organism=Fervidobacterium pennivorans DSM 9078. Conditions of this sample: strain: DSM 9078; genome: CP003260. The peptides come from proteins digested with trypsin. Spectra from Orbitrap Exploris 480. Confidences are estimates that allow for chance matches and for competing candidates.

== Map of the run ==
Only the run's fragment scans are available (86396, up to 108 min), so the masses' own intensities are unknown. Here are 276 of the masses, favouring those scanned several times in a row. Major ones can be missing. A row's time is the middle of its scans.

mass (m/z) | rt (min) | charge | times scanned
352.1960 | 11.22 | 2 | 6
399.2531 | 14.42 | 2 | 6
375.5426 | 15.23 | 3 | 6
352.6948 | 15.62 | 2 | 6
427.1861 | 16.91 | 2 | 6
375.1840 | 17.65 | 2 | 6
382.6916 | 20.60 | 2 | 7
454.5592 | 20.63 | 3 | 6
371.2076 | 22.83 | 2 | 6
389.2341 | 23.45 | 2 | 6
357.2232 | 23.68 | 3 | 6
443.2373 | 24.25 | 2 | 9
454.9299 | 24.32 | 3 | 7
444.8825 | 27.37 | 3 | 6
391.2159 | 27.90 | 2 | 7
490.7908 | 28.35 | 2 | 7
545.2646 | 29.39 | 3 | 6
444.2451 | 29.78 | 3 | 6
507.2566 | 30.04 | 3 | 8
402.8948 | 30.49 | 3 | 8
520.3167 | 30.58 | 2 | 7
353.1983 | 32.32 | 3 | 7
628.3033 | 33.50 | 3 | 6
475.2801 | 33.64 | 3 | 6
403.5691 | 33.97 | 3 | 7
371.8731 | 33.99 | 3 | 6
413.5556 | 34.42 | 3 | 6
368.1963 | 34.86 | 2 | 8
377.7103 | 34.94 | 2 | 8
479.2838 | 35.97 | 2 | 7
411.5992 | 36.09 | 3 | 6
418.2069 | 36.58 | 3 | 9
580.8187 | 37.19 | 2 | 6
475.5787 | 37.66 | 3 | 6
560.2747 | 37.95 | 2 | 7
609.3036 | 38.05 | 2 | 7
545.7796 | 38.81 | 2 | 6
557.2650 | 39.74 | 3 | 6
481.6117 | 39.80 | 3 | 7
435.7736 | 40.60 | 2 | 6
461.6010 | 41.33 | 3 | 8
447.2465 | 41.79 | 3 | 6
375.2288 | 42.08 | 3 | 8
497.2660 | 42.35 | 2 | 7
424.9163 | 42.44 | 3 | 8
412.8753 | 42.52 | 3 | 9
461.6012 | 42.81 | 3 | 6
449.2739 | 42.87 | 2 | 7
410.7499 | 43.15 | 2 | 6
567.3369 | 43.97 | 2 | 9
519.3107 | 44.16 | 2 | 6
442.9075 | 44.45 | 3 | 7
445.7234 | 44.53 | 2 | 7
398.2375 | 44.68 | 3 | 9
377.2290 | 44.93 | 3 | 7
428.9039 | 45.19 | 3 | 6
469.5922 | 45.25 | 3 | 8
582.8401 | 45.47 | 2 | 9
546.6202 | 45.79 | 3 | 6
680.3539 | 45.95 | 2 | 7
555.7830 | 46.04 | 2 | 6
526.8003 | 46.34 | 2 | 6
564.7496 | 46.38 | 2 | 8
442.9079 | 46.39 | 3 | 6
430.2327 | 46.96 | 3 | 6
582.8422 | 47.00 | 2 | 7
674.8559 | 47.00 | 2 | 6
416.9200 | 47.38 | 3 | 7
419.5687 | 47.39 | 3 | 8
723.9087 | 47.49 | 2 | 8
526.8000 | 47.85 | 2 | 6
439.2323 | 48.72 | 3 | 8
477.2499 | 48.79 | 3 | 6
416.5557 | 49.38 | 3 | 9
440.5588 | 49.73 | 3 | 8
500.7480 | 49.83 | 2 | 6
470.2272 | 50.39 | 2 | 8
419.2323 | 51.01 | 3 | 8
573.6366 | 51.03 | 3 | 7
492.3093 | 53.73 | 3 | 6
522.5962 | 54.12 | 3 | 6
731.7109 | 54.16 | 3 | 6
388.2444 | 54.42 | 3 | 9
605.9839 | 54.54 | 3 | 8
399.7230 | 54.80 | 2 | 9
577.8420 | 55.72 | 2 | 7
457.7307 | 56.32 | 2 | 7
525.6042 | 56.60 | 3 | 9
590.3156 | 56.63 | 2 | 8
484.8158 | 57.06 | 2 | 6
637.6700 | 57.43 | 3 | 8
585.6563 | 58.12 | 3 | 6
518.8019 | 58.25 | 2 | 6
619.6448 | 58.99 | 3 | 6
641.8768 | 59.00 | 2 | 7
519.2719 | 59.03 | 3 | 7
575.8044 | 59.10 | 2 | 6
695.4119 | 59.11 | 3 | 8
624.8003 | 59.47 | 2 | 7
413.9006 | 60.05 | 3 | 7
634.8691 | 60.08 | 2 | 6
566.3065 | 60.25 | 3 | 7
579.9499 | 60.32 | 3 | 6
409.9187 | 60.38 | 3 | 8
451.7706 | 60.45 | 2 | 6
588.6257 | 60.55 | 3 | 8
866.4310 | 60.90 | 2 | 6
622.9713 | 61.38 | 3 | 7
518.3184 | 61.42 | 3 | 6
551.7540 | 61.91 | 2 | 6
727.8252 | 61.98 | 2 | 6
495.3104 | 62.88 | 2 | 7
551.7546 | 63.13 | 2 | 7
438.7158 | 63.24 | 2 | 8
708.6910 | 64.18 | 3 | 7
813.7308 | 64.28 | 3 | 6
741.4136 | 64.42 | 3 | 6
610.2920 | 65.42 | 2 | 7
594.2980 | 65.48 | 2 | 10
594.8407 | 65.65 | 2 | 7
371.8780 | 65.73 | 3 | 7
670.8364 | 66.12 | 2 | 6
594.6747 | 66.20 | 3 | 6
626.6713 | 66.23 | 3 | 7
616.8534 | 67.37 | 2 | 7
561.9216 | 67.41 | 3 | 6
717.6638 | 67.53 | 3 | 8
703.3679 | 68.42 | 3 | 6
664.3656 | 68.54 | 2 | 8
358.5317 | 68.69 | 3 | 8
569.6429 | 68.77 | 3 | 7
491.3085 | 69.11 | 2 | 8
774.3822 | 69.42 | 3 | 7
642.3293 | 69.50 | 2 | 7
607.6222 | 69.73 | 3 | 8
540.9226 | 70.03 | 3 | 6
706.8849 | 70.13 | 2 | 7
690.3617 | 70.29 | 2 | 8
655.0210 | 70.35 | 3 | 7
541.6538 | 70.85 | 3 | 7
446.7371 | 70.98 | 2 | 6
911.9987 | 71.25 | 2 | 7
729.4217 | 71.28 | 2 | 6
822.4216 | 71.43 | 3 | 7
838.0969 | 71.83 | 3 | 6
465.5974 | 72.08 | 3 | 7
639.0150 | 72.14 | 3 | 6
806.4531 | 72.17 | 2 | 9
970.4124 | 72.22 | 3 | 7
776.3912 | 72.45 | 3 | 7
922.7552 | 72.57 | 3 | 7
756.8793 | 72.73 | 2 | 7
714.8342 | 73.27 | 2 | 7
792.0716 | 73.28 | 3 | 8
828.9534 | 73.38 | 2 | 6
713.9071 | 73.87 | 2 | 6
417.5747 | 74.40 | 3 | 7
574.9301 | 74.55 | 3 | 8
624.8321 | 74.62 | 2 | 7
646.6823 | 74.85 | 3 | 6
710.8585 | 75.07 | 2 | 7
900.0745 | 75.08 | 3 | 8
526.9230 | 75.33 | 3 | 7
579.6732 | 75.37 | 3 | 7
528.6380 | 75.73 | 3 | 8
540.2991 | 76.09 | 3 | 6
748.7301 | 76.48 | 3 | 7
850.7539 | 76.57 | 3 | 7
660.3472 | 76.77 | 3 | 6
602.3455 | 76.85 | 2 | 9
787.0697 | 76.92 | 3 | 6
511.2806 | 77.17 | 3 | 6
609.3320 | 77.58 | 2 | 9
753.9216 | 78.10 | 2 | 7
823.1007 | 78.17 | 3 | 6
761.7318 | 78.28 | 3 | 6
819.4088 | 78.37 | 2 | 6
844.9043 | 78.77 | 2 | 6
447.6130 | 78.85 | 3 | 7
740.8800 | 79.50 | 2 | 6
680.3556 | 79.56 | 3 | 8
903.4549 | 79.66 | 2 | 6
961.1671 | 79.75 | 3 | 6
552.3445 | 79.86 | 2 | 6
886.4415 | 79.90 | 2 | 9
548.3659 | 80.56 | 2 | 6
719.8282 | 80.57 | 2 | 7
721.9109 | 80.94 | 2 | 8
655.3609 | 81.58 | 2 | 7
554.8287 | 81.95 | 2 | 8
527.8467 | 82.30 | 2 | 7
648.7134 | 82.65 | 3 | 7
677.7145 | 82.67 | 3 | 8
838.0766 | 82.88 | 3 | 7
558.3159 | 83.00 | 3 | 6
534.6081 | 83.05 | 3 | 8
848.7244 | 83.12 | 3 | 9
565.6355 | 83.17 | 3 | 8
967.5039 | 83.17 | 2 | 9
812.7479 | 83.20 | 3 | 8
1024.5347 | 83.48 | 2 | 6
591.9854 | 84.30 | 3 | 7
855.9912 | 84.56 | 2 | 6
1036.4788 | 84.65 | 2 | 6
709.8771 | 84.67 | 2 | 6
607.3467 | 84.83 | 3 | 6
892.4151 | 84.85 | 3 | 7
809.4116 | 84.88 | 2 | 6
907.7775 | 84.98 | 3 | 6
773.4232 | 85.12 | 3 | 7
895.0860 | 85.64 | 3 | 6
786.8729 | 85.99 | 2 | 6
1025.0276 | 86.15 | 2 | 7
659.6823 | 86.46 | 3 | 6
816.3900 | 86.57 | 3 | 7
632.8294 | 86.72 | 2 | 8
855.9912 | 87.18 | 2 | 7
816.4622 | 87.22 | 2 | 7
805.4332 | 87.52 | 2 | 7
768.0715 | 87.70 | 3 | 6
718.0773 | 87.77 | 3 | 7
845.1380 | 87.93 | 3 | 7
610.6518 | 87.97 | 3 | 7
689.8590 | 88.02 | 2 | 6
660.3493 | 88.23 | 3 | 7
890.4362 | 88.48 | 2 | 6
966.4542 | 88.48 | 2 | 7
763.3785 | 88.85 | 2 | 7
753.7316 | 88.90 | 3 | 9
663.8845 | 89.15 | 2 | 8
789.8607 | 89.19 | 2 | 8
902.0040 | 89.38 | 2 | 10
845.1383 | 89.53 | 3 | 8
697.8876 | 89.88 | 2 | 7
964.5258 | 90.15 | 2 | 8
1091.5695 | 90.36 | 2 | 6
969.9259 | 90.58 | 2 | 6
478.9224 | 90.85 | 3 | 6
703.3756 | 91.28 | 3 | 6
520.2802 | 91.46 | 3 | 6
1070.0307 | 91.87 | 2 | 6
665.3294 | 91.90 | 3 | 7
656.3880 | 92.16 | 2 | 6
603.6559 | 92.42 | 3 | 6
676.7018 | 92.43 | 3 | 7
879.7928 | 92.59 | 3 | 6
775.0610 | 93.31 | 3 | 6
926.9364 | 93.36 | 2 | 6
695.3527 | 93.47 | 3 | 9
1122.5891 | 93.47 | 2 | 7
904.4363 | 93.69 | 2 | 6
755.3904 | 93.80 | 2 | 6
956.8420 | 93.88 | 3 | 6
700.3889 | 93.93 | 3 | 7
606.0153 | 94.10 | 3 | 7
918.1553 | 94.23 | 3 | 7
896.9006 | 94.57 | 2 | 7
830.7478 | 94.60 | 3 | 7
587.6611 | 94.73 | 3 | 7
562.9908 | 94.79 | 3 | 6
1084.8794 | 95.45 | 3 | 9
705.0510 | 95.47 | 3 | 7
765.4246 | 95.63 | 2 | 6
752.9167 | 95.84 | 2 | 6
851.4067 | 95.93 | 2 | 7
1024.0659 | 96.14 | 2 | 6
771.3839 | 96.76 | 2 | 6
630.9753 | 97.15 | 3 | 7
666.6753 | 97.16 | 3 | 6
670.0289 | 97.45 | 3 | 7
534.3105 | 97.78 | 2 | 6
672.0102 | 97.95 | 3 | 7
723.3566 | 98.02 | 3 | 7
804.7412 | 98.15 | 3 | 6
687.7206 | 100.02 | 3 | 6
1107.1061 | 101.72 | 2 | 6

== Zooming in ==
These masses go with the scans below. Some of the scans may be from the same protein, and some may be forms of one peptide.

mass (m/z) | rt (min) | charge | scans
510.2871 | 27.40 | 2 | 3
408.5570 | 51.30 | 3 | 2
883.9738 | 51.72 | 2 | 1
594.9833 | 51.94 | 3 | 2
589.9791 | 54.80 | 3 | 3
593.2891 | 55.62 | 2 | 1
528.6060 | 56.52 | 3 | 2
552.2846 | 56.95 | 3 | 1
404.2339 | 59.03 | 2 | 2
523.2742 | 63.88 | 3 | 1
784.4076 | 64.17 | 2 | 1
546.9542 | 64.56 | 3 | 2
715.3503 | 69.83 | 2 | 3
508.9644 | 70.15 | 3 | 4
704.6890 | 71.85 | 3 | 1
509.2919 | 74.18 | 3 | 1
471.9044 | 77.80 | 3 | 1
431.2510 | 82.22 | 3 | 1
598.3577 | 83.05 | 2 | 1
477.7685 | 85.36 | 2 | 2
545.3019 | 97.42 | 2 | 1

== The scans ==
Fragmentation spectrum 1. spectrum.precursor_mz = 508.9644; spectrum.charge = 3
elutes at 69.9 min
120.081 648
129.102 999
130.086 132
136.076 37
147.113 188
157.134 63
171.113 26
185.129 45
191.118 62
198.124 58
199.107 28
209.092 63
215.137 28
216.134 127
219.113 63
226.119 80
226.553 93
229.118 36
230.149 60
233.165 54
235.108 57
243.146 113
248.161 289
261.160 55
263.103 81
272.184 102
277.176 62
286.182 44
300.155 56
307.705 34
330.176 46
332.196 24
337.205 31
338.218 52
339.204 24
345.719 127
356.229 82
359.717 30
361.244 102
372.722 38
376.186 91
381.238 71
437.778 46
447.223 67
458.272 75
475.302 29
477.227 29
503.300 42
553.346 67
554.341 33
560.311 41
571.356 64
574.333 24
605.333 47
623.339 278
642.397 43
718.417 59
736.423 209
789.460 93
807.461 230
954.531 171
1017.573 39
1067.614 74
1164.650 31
Fragment ions:
147.113: y1 +K
248.161: y2 +T
361.244: y3 +L
623.339: y5 +DF
736.423: y6 +L
807.461: y7 +A
954.531: y8 +F
1067.614: y9 +L
216.134: b2 +SK
330.176: b3 +N
458.272: b4 +K
571.356: b5 +L
286.182: b5^2
359.717: b6^2 +F
789.460: b7 +A
1017.573: b9 +LD
1164.650: b10 +F
129.102: y1-H2O
130.086: y1-NH3
230.149: y2-H2O
605.333: y5-H2O
198.124: b2-H2O
199.107: b2-NH3
553.346: b5-H2O
277.176: b5-H2O^2
157.134: internal AL-CO
185.129: internal AL
191.118: internal FA-CO
215.137: internal LT
219.113: internal FA
229.118: internal LD
233.165: internal LF-CO
235.108: internal DF-CO
243.146: internal KN
261.160: internal LF
263.103: internal DF
300.155: internal ALD
332.196: internal LFA
356.229: internal NKL
376.186: internal LDF
447.223: internal FALD
503.300: internal NKLF
120.081: imm(F)
Sequence: SKNKLFALDFLTK - high
Source protein: Maltose-binding periplasmic protein (Ferpe_0984, H9UC51)

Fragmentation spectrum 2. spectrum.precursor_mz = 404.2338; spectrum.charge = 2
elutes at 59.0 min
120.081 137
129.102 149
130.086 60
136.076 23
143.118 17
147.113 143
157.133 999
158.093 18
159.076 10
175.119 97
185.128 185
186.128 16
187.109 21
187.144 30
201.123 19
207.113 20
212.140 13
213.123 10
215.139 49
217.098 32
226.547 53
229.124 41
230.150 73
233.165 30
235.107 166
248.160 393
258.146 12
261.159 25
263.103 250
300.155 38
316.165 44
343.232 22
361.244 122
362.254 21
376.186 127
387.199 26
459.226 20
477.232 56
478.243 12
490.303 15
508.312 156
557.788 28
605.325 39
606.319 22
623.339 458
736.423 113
Relative to scan 1, the neutral mass is about 717.42 Da lighter. The peaks in common include scan 1's y1, y2, y3, y5 and y6. Shifted by that mass: that scan's b9 to 300.155 (b3 here).
Fragment ions:
147.113: y1 +K
248.160: y2 +T
361.244: y3 +L
508.312: y4 +F
623.339: y5 +D
736.423: y6 +L
185.128: b2 +AL
300.155: b3 +D
129.102: y1-H2O
130.086: y1-NH3
230.150: y2-H2O
343.232: y3-H2O
490.303: y4-H2O
605.325: y5-H2O
606.319: y5-NH3
157.133: a2
187.144: internal LT-CO
215.139: internal LT
233.165: internal FL-CO
235.107: internal DF-CO
261.159: internal FL
263.103: internal DF
376.186: internal LDF
477.232: internal DFLT
120.081: imm(F)
Sequence: ALDFLTK - high
Source protein: Maltose-binding periplasmic protein (Ferpe_0984, H9UC51)

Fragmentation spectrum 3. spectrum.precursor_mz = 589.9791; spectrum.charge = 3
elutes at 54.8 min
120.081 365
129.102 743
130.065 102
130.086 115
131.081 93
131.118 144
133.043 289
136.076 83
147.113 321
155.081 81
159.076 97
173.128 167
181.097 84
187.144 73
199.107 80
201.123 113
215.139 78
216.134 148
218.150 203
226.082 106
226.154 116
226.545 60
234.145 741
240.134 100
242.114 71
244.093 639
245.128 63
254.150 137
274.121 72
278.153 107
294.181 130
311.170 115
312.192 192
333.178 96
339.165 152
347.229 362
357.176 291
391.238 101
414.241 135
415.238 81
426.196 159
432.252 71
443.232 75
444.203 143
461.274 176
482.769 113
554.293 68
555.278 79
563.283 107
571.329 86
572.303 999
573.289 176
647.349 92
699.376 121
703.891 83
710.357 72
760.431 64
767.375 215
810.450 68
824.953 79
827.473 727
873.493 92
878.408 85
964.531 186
Fragment ions:
147.113: y1 +K
218.150: y2 +A
333.178: y3 +N[Deamidated]
432.252: y4 +V
563.283: y5 +M
710.357: y6 +F
767.375: y7 +G
226.154: b2 +KP
873.493: b8
129.102: y1-H2O
130.086: y1-NH3
201.123: y2-NH3
878.408: y8-NH3
120.081: imm(F)
Sequence: KPKPFFGAQGFMVN[Deamidated]AK - high
Source protein: Maltose-binding periplasmic protein (Ferpe_0984, H9UC51)

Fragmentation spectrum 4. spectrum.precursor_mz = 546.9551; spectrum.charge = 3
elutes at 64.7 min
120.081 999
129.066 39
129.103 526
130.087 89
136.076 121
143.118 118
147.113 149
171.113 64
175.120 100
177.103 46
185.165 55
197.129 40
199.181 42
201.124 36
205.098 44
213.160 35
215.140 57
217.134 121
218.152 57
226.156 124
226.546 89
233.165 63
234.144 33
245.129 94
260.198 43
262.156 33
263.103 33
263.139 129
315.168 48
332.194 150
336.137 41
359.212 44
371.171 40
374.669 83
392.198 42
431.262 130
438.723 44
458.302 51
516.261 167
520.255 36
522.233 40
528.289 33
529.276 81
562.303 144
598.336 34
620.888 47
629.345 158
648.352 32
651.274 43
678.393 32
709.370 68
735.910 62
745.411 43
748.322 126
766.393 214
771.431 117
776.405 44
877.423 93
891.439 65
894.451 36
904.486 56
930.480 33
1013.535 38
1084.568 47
Fragment ions:
147.113: y1 +K
218.152: y2 +A
332.194: y3 +N
431.262: y4 +V
562.303: y5 +M
709.370: y6 +F
766.393: y7 +G
894.451: y8 +Q
226.156: b2 +PK
745.411: b7
930.480: b9 +QG
129.103: y1-H2O
130.087: y1-NH3
201.124: y2-NH3
315.168: y3-NH3
877.423: y8-NH3
129.066: internal GA
177.103: internal FG-CO
205.098: internal FG
217.134: internal PF-CO
245.129: internal PF
336.137: internal GFM
392.198: internal PFF
520.255: internal PFFGA
120.081: imm(F)
Sequence: PKPFFGAQGFMVNAK - high
Source protein: Maltose-binding periplasmic protein (Ferpe_0984, H9UC51)

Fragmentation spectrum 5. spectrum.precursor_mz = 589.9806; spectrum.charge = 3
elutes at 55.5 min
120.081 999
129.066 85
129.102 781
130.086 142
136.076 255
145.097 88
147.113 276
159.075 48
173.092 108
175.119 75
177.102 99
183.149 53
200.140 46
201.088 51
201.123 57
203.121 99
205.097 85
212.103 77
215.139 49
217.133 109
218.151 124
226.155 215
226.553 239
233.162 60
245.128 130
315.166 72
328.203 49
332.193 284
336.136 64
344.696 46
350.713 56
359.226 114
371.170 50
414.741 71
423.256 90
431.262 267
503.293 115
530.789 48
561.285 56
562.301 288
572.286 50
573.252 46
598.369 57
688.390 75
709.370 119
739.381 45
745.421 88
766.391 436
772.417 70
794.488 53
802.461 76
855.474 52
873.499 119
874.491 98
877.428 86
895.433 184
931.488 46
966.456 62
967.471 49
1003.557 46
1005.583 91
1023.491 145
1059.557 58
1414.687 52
Same precursor as scan 3. A modification may sit on another residue here, which would move the fragments between the two sites. The peaks in common include that scan's b2, b8, y1 and y2.
Fragment ions:
147.113: y1 +K
218.151: y2 +A
332.193: y3 +N
431.262: y4 +V
562.301: y5 +M
709.370: y6 +F
766.391: y7 +G
895.433: y8 +Q[Deamidated]
1023.491: y10 +GA
1414.687: y13 +PFF
226.155: b2 +KP
598.369: b5 +KPF
802.461: b7 +FG
873.499: b8 +A
1059.557: b10 +Q[Deamidated]G
129.102: y1-H2O
130.086: y1-NH3
200.140: y2-H2O
201.123: y2-NH3
315.166: y3-NH3
129.066: internal GA
173.092: internal AQ[Deamidated]-CO
177.102: internal FG-CO
201.088: internal AQ[Deamidated]
205.097: internal FG
217.133: internal PF-CO
245.128: internal PF
336.136: internal GFM
120.081: imm(F)
Sequence: KPKPFFGAQ[Deamidated]GFMVNAK - high
Source protein: Maltose-binding periplasmic protein (Ferpe_0984, H9UC51)

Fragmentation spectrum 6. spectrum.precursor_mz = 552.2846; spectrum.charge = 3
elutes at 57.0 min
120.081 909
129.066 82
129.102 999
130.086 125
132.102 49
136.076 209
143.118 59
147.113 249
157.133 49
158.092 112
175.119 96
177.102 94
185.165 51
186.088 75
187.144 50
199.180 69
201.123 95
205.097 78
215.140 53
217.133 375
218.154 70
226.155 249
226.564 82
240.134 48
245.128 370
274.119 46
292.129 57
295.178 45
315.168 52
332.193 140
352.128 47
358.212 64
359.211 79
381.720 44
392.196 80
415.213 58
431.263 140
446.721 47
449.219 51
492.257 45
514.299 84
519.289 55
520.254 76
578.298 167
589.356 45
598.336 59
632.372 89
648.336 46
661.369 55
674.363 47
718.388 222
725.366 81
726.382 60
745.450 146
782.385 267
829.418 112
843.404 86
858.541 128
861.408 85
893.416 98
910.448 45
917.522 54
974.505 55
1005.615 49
Compared with scan 4, the neutral mass is about 15.99 Da heavier. The peaks in common include scan 4's b2, y1, y2, y3 and y4. Moved by the same mass: scan 4's y5 to 578.298, y6 to 725.366, y7 to 782.385, y8 to 910.448.
Fragment ions:
147.113: y1 +K
218.154: y2 +A
332.193: y3 +N
431.263: y4 +V
578.298: y5 +M[Oxidation]
725.366: y6 +F
782.385: y7 +G
910.448: y8 +Q
226.155: b2 +PK
674.363: b6
129.102: y1-H2O
130.086: y1-NH3
201.123: y2-NH3
315.168: y3-NH3
514.299: y5-CH4SO
661.369: y6-CH4SO
718.388: y7-CH4SO
893.416: y8-NH3
974.505: y10-CH4SO
392.196: internal PFF
449.219: internal PFFG
520.254: internal PFFGA
120.081: imm(F)
Sequence: PKPFFGAQGFM[Oxidation]VNAK - high
Source protein: Maltose-binding periplasmic protein (Ferpe_0984, H9UC51)

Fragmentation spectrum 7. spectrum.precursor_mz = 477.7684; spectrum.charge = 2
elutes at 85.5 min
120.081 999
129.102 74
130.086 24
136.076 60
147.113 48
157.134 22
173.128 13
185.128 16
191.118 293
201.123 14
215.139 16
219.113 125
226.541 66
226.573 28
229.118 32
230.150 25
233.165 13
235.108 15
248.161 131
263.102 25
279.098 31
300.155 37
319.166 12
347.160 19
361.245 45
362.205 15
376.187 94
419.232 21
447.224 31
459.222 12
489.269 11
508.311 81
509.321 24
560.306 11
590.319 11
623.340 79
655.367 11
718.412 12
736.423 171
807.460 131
Against scan 2, the neutral mass is about 147.07 Da heavier. Shared peaks include that scan's y1, y2, y3, y4, y5 and y6. Moved by the same mass: scan 2's b3 to 447.224 (b4 here).
Fragment ions:
147.113: y1 +K
248.161: y2 +T
361.245: y3 +L
508.311: y4 +F
623.340: y5 +D
736.423: y6 +L
807.460: y7 +A
219.113: b2 +FA
447.224: b4 +LD
129.102: y1-H2O
130.086: y1-NH3
230.150: y2-H2O
718.412: y6-H2O
191.118: a2
419.232: a4
157.134: internal AL-CO
185.128: internal AL
201.123: internal LD-CO
215.139: internal LT
229.118: internal LD
235.108: internal DF-CO
263.102: internal DF
300.155: internal ALD
362.205: internal FLT
376.187: internal LDF
489.269: internal LDFL
120.081: imm(F)
Sequence: FALDFLTK - high
Source protein: Maltose-binding periplasmic protein (Ferpe_0984, H9UC51)

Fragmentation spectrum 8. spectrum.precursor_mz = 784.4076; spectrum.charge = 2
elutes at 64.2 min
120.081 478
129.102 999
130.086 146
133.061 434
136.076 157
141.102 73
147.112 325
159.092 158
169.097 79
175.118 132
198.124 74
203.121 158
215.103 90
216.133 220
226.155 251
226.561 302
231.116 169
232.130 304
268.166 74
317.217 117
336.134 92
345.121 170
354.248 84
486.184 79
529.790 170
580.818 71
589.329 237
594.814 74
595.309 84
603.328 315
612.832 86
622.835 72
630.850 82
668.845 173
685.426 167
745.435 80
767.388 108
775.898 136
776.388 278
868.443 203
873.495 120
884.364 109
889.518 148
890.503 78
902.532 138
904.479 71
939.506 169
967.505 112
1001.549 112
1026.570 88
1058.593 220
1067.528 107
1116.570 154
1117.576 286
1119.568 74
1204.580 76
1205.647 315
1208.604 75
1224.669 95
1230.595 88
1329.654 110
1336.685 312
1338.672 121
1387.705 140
Relative to scan 3, the neutral mass is about 200.11 Da lighter. Recurring here: that scan's b2 and b8. Moved by the same mass: that scan's y3 to 133.061 (y1 here), y4 to 232.130 (y2 here).
Fragment ions:
133.061: y1 +N
232.130: y2 +V
226.155: b2 +KP
354.248: b3 +K
745.435: b6 +PFF
873.495: b8 +GA
1001.549: b9 +Q
1058.593: b10 +G
529.790: b10^2
1205.647: b11 +F
603.328: b11^2
1336.685: b12 +M
668.845: b12^2
215.103: y2-NH3
594.814: b11-NH3^2
775.898: precursor-NH3^2
120.081: imm(F)
Sequence: KPKPFFGAQGFMVN - high
Source protein: Maltose-binding periplasmic protein (Ferpe_0984, H9UC51)

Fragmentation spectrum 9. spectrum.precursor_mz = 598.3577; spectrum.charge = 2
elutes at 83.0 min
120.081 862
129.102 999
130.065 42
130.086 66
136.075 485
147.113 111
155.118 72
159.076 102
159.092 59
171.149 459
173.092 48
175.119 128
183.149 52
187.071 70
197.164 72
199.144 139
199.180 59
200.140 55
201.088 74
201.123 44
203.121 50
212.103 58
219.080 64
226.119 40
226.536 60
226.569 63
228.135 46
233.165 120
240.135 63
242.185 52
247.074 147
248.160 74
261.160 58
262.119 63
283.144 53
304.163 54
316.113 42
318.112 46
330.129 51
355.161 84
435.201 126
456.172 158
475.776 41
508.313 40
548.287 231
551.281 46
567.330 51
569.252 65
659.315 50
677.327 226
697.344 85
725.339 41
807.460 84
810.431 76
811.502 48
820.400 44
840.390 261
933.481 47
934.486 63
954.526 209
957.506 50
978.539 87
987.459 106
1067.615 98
Compared with scan 7, this peptide measures about 241.18 Da heavier. The peaks in common include that scan's y1, y2, y4 and y7.
Fragment ions:
147.113: y1 +K
248.160: y2 +T
508.313: y4 +FL
807.460: y7 +ALD
954.526: y8 +F
1067.615: y9 +L
242.185: b2 +KL
129.102: y1-H2O
130.086: y1-NH3
120.081: imm(F)
Sequence: KLFALDFLTK - fairly high
Source protein: Maltose-binding periplasmic protein (Ferpe_0984, H9UC51)

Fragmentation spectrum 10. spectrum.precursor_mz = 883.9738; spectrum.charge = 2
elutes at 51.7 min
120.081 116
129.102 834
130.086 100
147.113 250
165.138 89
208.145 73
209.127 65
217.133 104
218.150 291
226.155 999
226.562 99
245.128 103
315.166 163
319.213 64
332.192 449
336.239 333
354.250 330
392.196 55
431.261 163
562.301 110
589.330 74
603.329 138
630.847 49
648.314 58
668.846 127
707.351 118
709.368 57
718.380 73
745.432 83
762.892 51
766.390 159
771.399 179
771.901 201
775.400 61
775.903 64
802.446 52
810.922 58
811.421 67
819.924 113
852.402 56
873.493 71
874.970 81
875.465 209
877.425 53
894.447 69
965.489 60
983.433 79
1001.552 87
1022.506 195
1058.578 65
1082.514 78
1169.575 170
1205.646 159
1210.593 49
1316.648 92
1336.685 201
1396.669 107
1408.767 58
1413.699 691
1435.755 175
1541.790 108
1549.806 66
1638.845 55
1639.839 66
Against scan 3, this peptide measures about 0.98 Da lighter. The peaks in common include that scan's b2, b8, y1 and y2. Moved by the same mass: scan 3's y3 to 332.192, y4 to 431.261, y5 to 562.301, y6 to 709.368, y7 to 766.390.
Fragment ions:
147.113: y1 +K
218.150: y2 +A
332.192: y3 +N
431.261: y4 +V
562.301: y5 +M
709.368: y6 +F
766.390: y7 +G
894.447: y8 +Q
965.489: y9 +A
1022.506: y10 +G
1169.575: y11 +F
1316.648: y12 +F
1413.699: y13 +P
707.351: y13^2
1541.790: y14 +K
771.399: y14^2
1638.845: y15 +P
819.924: y15^2
226.155: b2 +KP
354.250: b3 +K
745.432: b6 +PFF
873.493: b8 +GA
1001.552: b9 +Q
1058.578: b10 +G
1205.646: b11 +F
603.329: b11^2
1336.685: b12 +M
668.846: b12^2
1435.755: b13 +V
718.380: b13^2
1549.806: b14 +N
775.400: b14^2
810.922: b15^2 +A
129.102: y1-H2O
130.086: y1-NH3
315.166: y3-NH3
877.425: y8-NH3
1396.669: y13-NH3
762.892: y14-NH3^2
208.145: b2-H2O
209.127: b2-NH3
336.239: b3-H2O
874.970: precursor-H2O^2
875.465: precursor-NH3^2
217.133: internal PF-CO
245.128: internal PF
392.196: internal PFF
648.314: internal PFFGAQ
120.081: imm(F)
771.901: y14^2 13C
775.903: b14^2 13C
811.421: b15^2 13C
1639.839: y15 13C
Sequence: KPKPFFGAQGFMVNAK - high
Source protein: Maltose-binding periplasmic protein (Ferpe_0984, H9UC51)

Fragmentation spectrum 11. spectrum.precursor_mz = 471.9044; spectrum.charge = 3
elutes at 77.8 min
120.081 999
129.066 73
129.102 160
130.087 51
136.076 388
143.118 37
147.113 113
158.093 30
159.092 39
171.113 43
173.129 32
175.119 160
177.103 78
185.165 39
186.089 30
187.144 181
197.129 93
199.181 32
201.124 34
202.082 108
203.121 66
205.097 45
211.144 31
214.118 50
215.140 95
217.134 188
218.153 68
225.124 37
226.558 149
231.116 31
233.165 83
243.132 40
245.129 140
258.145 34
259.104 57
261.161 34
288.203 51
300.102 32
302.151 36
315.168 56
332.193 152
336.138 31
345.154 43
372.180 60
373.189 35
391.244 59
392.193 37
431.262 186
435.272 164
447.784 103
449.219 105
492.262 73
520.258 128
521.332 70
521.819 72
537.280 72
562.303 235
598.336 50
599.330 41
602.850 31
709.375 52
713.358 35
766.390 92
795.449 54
Relative to scan 4, this peptide measures about 225.15 Da lighter. Recurring here: scan 4's y1, y2, y3, y4, y5, y6 and y7. Moved by the same mass: that scan's b7 to 520.258 (b5 here).
Fragment ions:
147.113: y1 +K
218.153: y2 +A
332.193: y3 +N
431.262: y4 +V
562.303: y5 +M
709.375: y6 +F
766.390: y7 +G
245.129: b2 +PF
392.193: b3 +F
449.219: b4 +G
520.258: b5 +A
129.102: y1-H2O
130.087: y1-NH3
201.124: y2-NH3
315.168: y3-NH3
217.134: a2
492.262: a5
129.066: internal GA
158.093: internal QG-CO
177.103: internal FG-CO
186.089: internal QG
203.121: internal MV-CO
205.097: internal FG
214.118: internal VN
231.116: internal MV
336.138: internal GFM
120.081: imm(F)
Sequence: PFFGAQGFMVNAK - high
Source protein: Maltose-binding periplasmic protein (Ferpe_0984, H9UC51)

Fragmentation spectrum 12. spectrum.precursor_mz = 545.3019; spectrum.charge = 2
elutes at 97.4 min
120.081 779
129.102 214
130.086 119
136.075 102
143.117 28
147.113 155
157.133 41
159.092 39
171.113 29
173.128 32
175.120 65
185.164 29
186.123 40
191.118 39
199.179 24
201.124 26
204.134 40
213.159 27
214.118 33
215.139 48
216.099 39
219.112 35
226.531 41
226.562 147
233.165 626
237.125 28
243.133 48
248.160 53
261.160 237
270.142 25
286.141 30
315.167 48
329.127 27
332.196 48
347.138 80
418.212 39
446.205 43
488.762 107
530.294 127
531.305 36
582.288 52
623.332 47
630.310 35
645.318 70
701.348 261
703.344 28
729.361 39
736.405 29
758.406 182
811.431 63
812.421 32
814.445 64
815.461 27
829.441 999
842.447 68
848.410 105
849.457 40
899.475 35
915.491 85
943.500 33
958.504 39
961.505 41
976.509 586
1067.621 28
Compared with scan 7, the neutral mass is about 135.07 Da heavier. Shared peaks include scan 7's y1 and y2. Moved by the same mass: that scan's b4 to 582.288 (b5 here), y5 to 758.406 (y6 here).
Fragment ions:
147.113: y1 +K
248.160: y2 +T
645.318: y5 +D[Cation:Na]FL
758.406: y6 +L
829.441: y7 +A
976.509: y8 +F
488.762: y8^2
261.160: b2 +LF
332.196: b3 +A
582.288: b5 +LD[Cation:Na]
729.361: b6 +F
842.447: b7 +L
129.102: y1-H2O
130.086: y1-NH3
811.431: y7-H2O
812.421: y7-NH3
958.504: y8-H2O
233.165: a2
814.445: a7
191.118: internal FA-CO
215.139: internal LT
219.112: internal FA
120.081: imm(F)
Sequence: LFALDFLTK with a sodium ion in place of a proton (+21.982 Da); the site is not settled - fairly high
Source protein: Maltose-binding periplasmic protein (Ferpe_0984, H9UC51)

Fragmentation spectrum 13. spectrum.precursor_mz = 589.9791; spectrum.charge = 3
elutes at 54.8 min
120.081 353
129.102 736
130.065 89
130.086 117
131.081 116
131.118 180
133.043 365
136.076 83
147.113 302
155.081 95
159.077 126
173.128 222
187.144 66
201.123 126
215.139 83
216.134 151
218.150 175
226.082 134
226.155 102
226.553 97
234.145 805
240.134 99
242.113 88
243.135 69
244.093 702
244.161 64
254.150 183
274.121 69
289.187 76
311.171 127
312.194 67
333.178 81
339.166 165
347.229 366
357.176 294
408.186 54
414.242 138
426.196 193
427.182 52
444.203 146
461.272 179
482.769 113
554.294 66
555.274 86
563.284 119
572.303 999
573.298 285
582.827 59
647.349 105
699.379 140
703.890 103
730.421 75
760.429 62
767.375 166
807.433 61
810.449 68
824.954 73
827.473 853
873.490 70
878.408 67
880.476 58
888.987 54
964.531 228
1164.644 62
The same precursor as scan 3 and at about the same time. The peaks in common include that scan's b2, b8, y1, y2, y3, y5 and y7.
Fragment ions:
147.113: y1 +K
218.150: y2 +A
333.178: y3 +N[Deamidated]
563.284: y5 +MV
767.375: y7 +GF
226.155: b2 +KP
873.490: b8
129.102: y1-H2O
130.086: y1-NH3
201.123: y2-NH3
878.408: y8-NH3
120.081: imm(F)
Sequence: KPKPFFGAQGFMVN[Deamidated]AK - fairly high
Source protein: Maltose-binding periplasmic protein (Ferpe_0984, H9UC51)

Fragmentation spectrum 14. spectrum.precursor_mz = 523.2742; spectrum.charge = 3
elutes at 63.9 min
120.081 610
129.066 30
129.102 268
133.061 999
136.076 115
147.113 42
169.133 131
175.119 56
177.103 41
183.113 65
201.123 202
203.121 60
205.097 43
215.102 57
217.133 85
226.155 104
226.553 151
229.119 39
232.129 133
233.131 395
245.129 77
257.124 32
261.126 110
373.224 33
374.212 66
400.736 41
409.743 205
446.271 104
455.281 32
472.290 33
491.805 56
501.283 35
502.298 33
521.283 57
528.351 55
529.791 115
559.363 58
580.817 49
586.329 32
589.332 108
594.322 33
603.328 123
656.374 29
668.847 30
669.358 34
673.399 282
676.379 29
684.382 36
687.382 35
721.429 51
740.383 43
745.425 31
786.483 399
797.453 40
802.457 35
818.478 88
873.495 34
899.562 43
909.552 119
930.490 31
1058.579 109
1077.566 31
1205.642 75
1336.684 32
The same neutral mass as scan 8, at another charge and at about the same time. Recurring here: scan 8's b10, b10^2, b11, b11^2, b12, b12^2, y1 and y2.
Fragment ions:
133.061: y1 +N
232.129: y2 +V
226.155: b2 +KP
373.224: b6^2
802.457: b7 +G
873.495: b8 +A
501.283: b9^2 +Q
1058.579: b10 +G
529.791: b10^2
1205.642: b11 +F
603.328: b11^2
1336.684: b12 +M
668.847: b12^2
215.102: y2-NH3
521.283: b10-NH3^2
594.322: b11-H2O^2
257.124: internal GAQ
120.081: imm(F)
Sequence: KPKPFFGAQGFMVN - high
Source protein: Maltose-binding periplasmic protein (Ferpe_0984, H9UC51)

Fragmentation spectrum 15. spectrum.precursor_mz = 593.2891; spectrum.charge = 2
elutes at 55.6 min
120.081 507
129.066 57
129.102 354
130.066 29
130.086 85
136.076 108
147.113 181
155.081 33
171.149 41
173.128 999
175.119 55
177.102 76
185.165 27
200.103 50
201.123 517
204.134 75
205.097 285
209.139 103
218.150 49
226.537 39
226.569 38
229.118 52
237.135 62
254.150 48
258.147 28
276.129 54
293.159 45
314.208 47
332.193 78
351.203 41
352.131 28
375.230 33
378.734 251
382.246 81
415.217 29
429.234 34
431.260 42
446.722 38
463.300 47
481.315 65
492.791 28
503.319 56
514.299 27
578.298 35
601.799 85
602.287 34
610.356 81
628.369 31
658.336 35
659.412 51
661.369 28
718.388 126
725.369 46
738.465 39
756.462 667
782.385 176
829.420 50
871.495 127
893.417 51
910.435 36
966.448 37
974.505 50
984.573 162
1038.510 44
Relative to scan 6, this peptide measures about 469.27 Da lighter. Recurring here: scan 6's y1, y2, y3, y4, y5, y6, y7 and y8. Moved by the same mass: that scan's b6 to 205.097 (b2 here).
Fragment ions:
147.113: y1 +K
218.150: y2 +A
332.193: y3 +N
431.260: y4 +V
578.298: y5 +M[Oxidation]
725.369: y6 +F
782.385: y7 +G
910.435: y8 +Q
1038.510: y10 +GA
205.097: b2 +FG
276.129: b3 +A
129.102: y1-H2O
130.086: y1-NH3
201.123: y2-NH3
514.299: y5-CH4SO
661.369: y6-CH4SO
718.388: y7-CH4SO
893.417: y8-NH3
974.505: y10-CH4SO
177.102: a2
352.131: internal GFM[Oxidation]
120.081: imm(F)
Sequence: FGAQGFM[Oxidation]VNAK - high
Source protein: Maltose-binding periplasmic protein (Ferpe_0984, H9UC51)

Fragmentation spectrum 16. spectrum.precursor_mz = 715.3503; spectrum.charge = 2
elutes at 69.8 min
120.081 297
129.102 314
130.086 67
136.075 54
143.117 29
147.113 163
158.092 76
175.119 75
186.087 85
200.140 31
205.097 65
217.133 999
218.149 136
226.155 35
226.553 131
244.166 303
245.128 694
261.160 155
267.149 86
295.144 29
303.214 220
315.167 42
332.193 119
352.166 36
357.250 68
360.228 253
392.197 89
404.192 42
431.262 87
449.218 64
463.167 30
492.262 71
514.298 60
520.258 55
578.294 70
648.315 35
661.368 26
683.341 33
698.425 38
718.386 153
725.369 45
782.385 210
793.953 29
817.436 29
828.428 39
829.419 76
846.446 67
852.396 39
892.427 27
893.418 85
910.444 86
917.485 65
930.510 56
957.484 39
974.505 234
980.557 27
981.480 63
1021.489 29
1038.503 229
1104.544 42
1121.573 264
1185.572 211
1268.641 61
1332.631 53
Relative to scan 11, the neutral mass is about 15.99 Da heavier. The peaks in common include that scan's b2, b3, b4, b5, y1, y2, y3 and y4. Moved by the same mass: that scan's y5 to 578.294, y6 to 725.369, y7 to 782.385.
Fragment ions:
147.113: y1 +K
218.149: y2 +A
332.193: y3 +N
431.262: y4 +V
578.294: y5 +M[Oxidation]
725.369: y6 +F
782.385: y7 +G
910.444: y8 +Q
981.480: y9 +A
1038.503: y10 +G
1185.572: y11 +F
1332.631: y12 +F
245.128: b2 +PF
392.197: b3 +F
449.218: b4 +G
520.258: b5 +A
648.315: b6 +Q
852.396: b8 +GF
129.102: y1-H2O
130.086: y1-NH3
200.140: y2-H2O
315.167: y3-NH3
514.298: y5-CH4SO
661.368: y6-CH4SO
718.386: y7-CH4SO
846.446: y8-CH4SO
893.418: y8-NH3
917.485: y9-CH4SO
974.505: y10-CH4SO
1021.489: y10-NH3
1121.573: y11-CH4SO
1268.641: y12-CH4SO
217.133: a2
492.262: a5
158.092: internal QG-CO
186.087: internal QG
205.097: internal FG
267.149: internal FF-CO
295.144: internal FF
352.166: internal FFG
404.192: internal FGAQ
120.081: imm(F)
Sequence: PFFGAQGFM[Oxidation]VNAK - high
Source protein: Maltose-binding periplasmic protein (Ferpe_0984, H9UC51)

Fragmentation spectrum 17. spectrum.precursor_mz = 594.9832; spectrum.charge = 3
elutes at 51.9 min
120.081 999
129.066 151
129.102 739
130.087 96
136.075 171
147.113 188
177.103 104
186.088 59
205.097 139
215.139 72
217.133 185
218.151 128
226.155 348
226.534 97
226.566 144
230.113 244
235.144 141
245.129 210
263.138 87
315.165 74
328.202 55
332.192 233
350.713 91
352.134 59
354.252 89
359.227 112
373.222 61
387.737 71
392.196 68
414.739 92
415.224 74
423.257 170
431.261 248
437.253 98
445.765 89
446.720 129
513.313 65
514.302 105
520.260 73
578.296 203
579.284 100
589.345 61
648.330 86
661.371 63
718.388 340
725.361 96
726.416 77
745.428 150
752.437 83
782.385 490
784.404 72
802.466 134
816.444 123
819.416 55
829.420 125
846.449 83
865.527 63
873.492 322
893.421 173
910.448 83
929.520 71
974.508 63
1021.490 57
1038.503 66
Relative to scan 10, this peptide measures about 15.99 Da heavier. The peaks in common include that scan's b2, b3, b6, b8, y1, y2, y3 and y4. Shifted by that mass: that scan's y5 to 578.296, y6 to 725.361, y7 to 782.385, y8 to 910.448, y10 to 1038.503.
Fragment ions:
147.113: y1 +K
218.151: y2 +A
332.192: y3 +N
431.261: y4 +V
578.296: y5 +M[Oxidation]
725.361: y6 +F
782.385: y7 +G
910.448: y8 +Q
1038.503: y10 +GA
226.155: b2 +KP
354.252: b3 +K
745.428: b6 +PFF
373.222: b6^2
802.466: b7 +G
873.492: b8 +A
437.253: b8^2
129.102: y1-H2O
130.087: y1-NH3
315.165: y3-NH3
514.302: y5-CH4SO
661.371: y6-CH4SO
718.388: y7-CH4SO
846.449: y8-CH4SO
893.421: y8-NH3
974.508: y10-CH4SO
1021.490: y10-NH3
819.416: y15-NH3^2
129.066: internal GA
177.103: internal FG-CO
186.088: internal QG
205.097: internal FG
217.133: internal PF-CO
245.129: internal PF
352.134: internal GFM[Oxidation]
392.196: internal PFF
120.081: imm(F)
Sequence: KPKPFFGAQGFM[Oxidation]VNAK - high
Source protein: Maltose-binding periplasmic protein (Ferpe_0984, H9UC51)

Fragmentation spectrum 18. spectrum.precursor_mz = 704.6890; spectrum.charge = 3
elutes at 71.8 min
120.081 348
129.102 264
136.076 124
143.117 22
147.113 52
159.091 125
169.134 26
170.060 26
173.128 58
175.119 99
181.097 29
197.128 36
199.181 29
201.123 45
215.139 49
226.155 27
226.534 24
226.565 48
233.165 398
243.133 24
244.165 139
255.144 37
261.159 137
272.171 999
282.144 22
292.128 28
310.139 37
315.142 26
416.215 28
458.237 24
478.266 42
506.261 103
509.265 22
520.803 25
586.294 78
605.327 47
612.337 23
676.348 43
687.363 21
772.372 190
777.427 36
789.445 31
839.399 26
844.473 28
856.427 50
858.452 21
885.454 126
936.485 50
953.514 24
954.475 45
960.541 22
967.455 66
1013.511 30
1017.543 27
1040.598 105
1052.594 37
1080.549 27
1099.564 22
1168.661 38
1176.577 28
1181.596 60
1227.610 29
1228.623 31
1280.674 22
Fragment ions:
175.119: y1 +R
272.171: y2 +P
458.237: y4 +AD
586.294: y5 +Q
772.372: y6 +W
885.454: y7 +I
1013.511: y8 +Q
1176.577: y9 +Y
261.159: b2 +FI
789.445: b7
936.485: b8 +M[Oxidation]
1227.610: b10 +YQ
255.144: y2-NH3
233.165: a2
292.128: internal YQ
315.142: internal WQ
416.215: internal ATKD
120.081: imm(F)
136.076: imm(Y)
159.091: imm(W)
1228.623: b10 13C
Sequence: FIATKDIM[Oxidation]YQIWQADPR - high
Source protein: Maltose-binding periplasmic protein (Ferpe_0984, H9UC51)

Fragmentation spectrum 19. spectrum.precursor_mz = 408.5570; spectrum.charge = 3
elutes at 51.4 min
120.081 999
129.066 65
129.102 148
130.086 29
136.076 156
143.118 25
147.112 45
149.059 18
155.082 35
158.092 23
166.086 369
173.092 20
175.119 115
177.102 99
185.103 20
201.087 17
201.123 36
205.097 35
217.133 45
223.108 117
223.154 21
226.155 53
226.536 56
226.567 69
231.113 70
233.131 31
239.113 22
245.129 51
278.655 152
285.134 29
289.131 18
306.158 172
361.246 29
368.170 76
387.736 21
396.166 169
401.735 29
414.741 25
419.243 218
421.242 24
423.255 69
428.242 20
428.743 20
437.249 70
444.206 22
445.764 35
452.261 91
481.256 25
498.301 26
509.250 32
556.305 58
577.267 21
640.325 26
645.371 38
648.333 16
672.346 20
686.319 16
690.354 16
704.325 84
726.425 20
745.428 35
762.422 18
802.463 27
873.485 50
Relative to scan 8, this peptide measures about 344.15 Da lighter. Recurring here: that scan's b2, b6 and b8.
Fragment ions:
166.086: y1 +F
223.108: y2 +G
226.155: b2 +KP
745.428: b6
802.463: b7 +G
401.735: b7^2
873.485: b8 +A
437.249: b8^2
205.097: y2-H2O
428.242: b8-H2O^2
428.743: b8-NH3^2
120.081: imm(F)
Sequence: KPKPFFGAQGF - high
Source protein: Maltose-binding periplasmic protein (Ferpe_0984, H9UC51)

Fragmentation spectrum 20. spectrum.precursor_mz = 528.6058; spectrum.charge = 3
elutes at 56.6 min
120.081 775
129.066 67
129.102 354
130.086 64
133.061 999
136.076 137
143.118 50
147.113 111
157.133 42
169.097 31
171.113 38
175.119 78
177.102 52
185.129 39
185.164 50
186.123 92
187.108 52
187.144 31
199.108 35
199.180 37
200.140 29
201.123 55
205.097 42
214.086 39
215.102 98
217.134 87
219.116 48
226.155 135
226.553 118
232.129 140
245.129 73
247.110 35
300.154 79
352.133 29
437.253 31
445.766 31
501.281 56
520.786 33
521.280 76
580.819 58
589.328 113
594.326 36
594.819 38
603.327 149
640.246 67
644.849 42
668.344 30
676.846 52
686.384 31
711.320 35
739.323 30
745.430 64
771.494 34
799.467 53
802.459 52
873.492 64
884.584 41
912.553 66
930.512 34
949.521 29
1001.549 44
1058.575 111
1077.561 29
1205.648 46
Relative to scan 14, the neutral mass is about 15.99 Da heavier. Shared peaks include scan 14's b7, b8, b9^2, b10, b11, b11^2, y1 and y2. Moved by the same mass, divided by the ion's charge: that scan's b12^2 to 676.846.
Fragment ions:
133.061: y1 +N
232.129: y2 +V
711.320: y6
226.155: b2 +KP
745.430: b6
802.459: b7 +G
873.492: b8 +A
437.253: b8^2
1001.549: b9 +Q
501.281: b9^2
1058.575: b10 +G
1205.648: b11 +F
603.327: b11^2
676.846: b12^2 +M[Oxidation]
215.102: y2-NH3
520.786: b10-H2O^2
521.280: b10-NH3^2
594.326: b11-H2O^2
594.819: b11-NH3^2
129.066: internal GA
177.102: internal FG-CO
205.097: internal FG
217.134: internal PF-CO
219.116: internal M[Oxidation]V-CO
245.129: internal PF
247.110: internal M[Oxidation]V
352.133: internal GFM[Oxidation]
120.081: imm(F)
Sequence: KPKPFFGAQGFM[Oxidation]VN - high
Source protein: Maltose-binding periplasmic protein (Ferpe_0984, H9UC51)

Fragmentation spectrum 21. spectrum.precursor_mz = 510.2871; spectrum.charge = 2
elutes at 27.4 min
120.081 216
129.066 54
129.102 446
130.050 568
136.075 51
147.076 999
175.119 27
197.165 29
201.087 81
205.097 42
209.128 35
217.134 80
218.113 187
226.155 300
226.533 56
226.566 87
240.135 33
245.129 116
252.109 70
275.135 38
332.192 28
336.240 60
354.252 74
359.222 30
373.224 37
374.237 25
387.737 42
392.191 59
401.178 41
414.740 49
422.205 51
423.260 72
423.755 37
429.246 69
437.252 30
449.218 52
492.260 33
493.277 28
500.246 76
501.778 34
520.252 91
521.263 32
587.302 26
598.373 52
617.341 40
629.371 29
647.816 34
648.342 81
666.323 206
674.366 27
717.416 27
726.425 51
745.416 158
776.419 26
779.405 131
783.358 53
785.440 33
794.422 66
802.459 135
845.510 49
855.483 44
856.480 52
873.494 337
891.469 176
Against scan 19, this peptide measures about 204.09 Da lighter. Recurring here: that scan's b2, b7, b8 and b8^2.
Fragment ions:
147.076: y1 +Q
218.113: y2 +A
275.135: y3 +G
422.205: y4 +F
666.323: y6 +PF
794.422: y7 +K
891.469: y8 +P
226.155: b2 +KP
354.252: b3 +K
598.373: b5 +PF
373.224: b6^2 +F
802.459: b7 +G
873.494: b8 +A
437.252: b8^2
129.066: y1-H2O
130.050: y1-NH3
201.087: y2-NH3
209.128: b2-NH3
336.240: b3-H2O
785.440: b7-NH3
855.483: b8-H2O
856.480: b8-NH3
501.778: precursor-NH3^2
205.097: internal FG
217.134: internal PF-CO
245.129: internal PF
449.218: internal PFFG
520.252: internal PFFGA
617.341: internal PKPFF
674.366: internal PKPFFG
120.081: imm(F)
Sequence: KPKPFFGAQ - high
Source protein: Maltose-binding periplasmic protein (Ferpe_0984, H9UC51)

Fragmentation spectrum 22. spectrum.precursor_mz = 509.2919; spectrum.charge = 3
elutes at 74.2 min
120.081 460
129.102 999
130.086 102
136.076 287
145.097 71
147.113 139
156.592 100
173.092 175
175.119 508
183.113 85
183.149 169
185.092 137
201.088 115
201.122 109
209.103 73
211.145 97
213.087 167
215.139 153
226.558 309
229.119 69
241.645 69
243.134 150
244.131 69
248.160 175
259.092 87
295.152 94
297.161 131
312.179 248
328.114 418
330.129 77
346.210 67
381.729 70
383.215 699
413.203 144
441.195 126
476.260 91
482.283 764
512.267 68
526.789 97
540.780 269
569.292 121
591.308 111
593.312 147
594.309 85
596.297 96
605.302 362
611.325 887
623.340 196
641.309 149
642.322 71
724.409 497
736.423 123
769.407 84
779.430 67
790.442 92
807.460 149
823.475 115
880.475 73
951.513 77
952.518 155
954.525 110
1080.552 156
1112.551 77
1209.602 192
Against scan 1, this peptide measures about 0.98 Da heavier. Recurring here: scan 1's y1, y2, y5, y6, y7 and y8. Moved by the same mass: that scan's b7 to 790.442.
Fragment ions:
147.113: y1 +K
248.160: y2 +T
623.340: y5 +DFL
736.423: y6 +L
807.460: y7 +A
954.525: y8 +F
790.442: b7
129.102: y1-H2O
130.086: y1-NH3
120.081: imm(F)
Sequence: SKN[Deamidated]KLFALDFLTK - medium
Source protein: Maltose-binding periplasmic protein (Ferpe_0984, H9UC51), if the peptide is right

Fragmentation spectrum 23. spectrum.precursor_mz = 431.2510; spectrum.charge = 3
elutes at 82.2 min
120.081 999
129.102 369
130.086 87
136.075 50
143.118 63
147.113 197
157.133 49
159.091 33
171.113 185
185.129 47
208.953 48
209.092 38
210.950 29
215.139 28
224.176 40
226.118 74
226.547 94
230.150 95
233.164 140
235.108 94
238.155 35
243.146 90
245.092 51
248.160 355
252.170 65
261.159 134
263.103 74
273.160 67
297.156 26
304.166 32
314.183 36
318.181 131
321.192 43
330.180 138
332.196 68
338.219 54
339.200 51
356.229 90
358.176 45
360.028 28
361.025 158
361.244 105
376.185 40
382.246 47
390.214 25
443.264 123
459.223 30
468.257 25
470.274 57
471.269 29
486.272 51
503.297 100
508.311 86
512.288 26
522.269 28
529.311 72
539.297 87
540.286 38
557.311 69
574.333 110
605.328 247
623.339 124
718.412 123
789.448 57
Relative to scan 9, this peptide measures about 96.03 Da heavier. Shared peaks include that scan's y1, y2 and y4.
Fragment ions:
147.113: y1 +K
248.160: y2 +T
361.244: y3 +L
508.311: y4 +F
605.328: y5 +D[Dehydrated]
718.412: y6 +L
789.448: y7 +A
243.146: b2 +NK
356.229: b3 +L
503.297: b4 +F
574.333: b5 +A
129.102: y1-H2O
130.086: y1-NH3
230.150: y2-H2O
226.118: b2-NH3
338.219: b3-H2O
339.200: b3-NH3
486.272: b4-NH3
557.311: b5-NH3
157.133: internal AL-CO
185.129: internal AL
215.139: internal LT
233.164: internal LF-CO
245.092: internal D[Dehydrated]F
261.159: internal LF
332.196: internal LFA
358.176: internal LD[Dehydrated]F
459.223: internal D[Dehydrated]FLT
120.081: imm(F)
Sequence: NKLFALD[Dehydrated]FLTK - medium
Source protein: Maltose-binding periplasmic protein (Ferpe_0984, H9UC51), if the peptide is right

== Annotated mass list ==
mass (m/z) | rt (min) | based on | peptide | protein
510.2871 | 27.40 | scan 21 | KPKPFFGAQ | Maltose-binding periplasmic protein (H9UC51)
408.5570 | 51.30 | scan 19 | KPKPFFGAQGF | Maltose-binding periplasmic protein (H9UC51)
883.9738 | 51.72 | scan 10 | KPKPFFGAQGFMVNAK | Maltose-binding periplasmic protein (H9UC51)
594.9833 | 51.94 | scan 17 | KPKPFFGAQGFM[Oxidation]VNAK | Maltose-binding periplasmic protein (H9UC51)
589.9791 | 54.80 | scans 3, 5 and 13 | KPKPFFGAQ[Deamidated]GFMVNAK | Maltose-binding periplasmic protein (H9UC51)
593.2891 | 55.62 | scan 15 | FGAQGFM[Oxidation]VNAK | Maltose-binding periplasmic protein (H9UC51)
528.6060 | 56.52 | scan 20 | KPKPFFGAQGFM[Oxidation]VN | Maltose-binding periplasmic protein (H9UC51)
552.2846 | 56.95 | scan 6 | PKPFFGAQGFM[Oxidation]VNAK | Maltose-binding periplasmic protein (H9UC51)
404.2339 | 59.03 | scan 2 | ALDFLTK | Maltose-binding periplasmic protein (H9UC51)
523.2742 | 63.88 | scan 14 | KPKPFFGAQGFMVN | Maltose-binding periplasmic protein (H9UC51)
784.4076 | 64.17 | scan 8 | KPKPFFGAQGFMVN | Maltose-binding periplasmic protein (H9UC51)
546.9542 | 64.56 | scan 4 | PKPFFGAQGFMVNAK | Maltose-binding periplasmic protein (H9UC51)
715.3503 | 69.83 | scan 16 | PFFGAQGFM[Oxidation]VNAK | Maltose-binding periplasmic protein (H9UC51)
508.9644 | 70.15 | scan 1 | SKNKLFALDFLTK | Maltose-binding periplasmic protein (H9UC51)
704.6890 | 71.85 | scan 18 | FIATKDIM[Oxidation]YQIWQADPR | Maltose-binding periplasmic protein (H9UC51)
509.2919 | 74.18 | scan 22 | SKN[Deamidated]KLFALDFLTK (uncertain) | Maltose-binding periplasmic protein (H9UC51), if the peptide is right
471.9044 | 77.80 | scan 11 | PFFGAQGFMVNAK | Maltose-binding periplasmic protein (H9UC51)
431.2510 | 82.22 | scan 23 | NKLFALD[Dehydrated]FLTK (uncertain) | Maltose-binding periplasmic protein (H9UC51), if the peptide is right
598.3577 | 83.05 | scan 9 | KLFALDFLTK | Maltose-binding periplasmic protein (H9UC51)
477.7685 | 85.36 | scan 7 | FALDFLTK | Maltose-binding periplasmic protein (H9UC51)
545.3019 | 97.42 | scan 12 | LFALDFLTK with a sodium ion in place of a proton (+21.982 Da); the site is not settled | Maltose-binding periplasmic protein (H9UC51)

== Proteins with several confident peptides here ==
- Scans 1, 2, 3, 4, 5, 6, 7, 8, 9, 10, 11, 12, 13, 14, 15, 16, 17, 18, 19, 20 and 21: 13 peptides of Maltose-binding periplasmic protein (Ferpe_0984, H9UC51). These scans cover residues 275-320 of its 395 residues. Scans 22 and 23 may belong here too.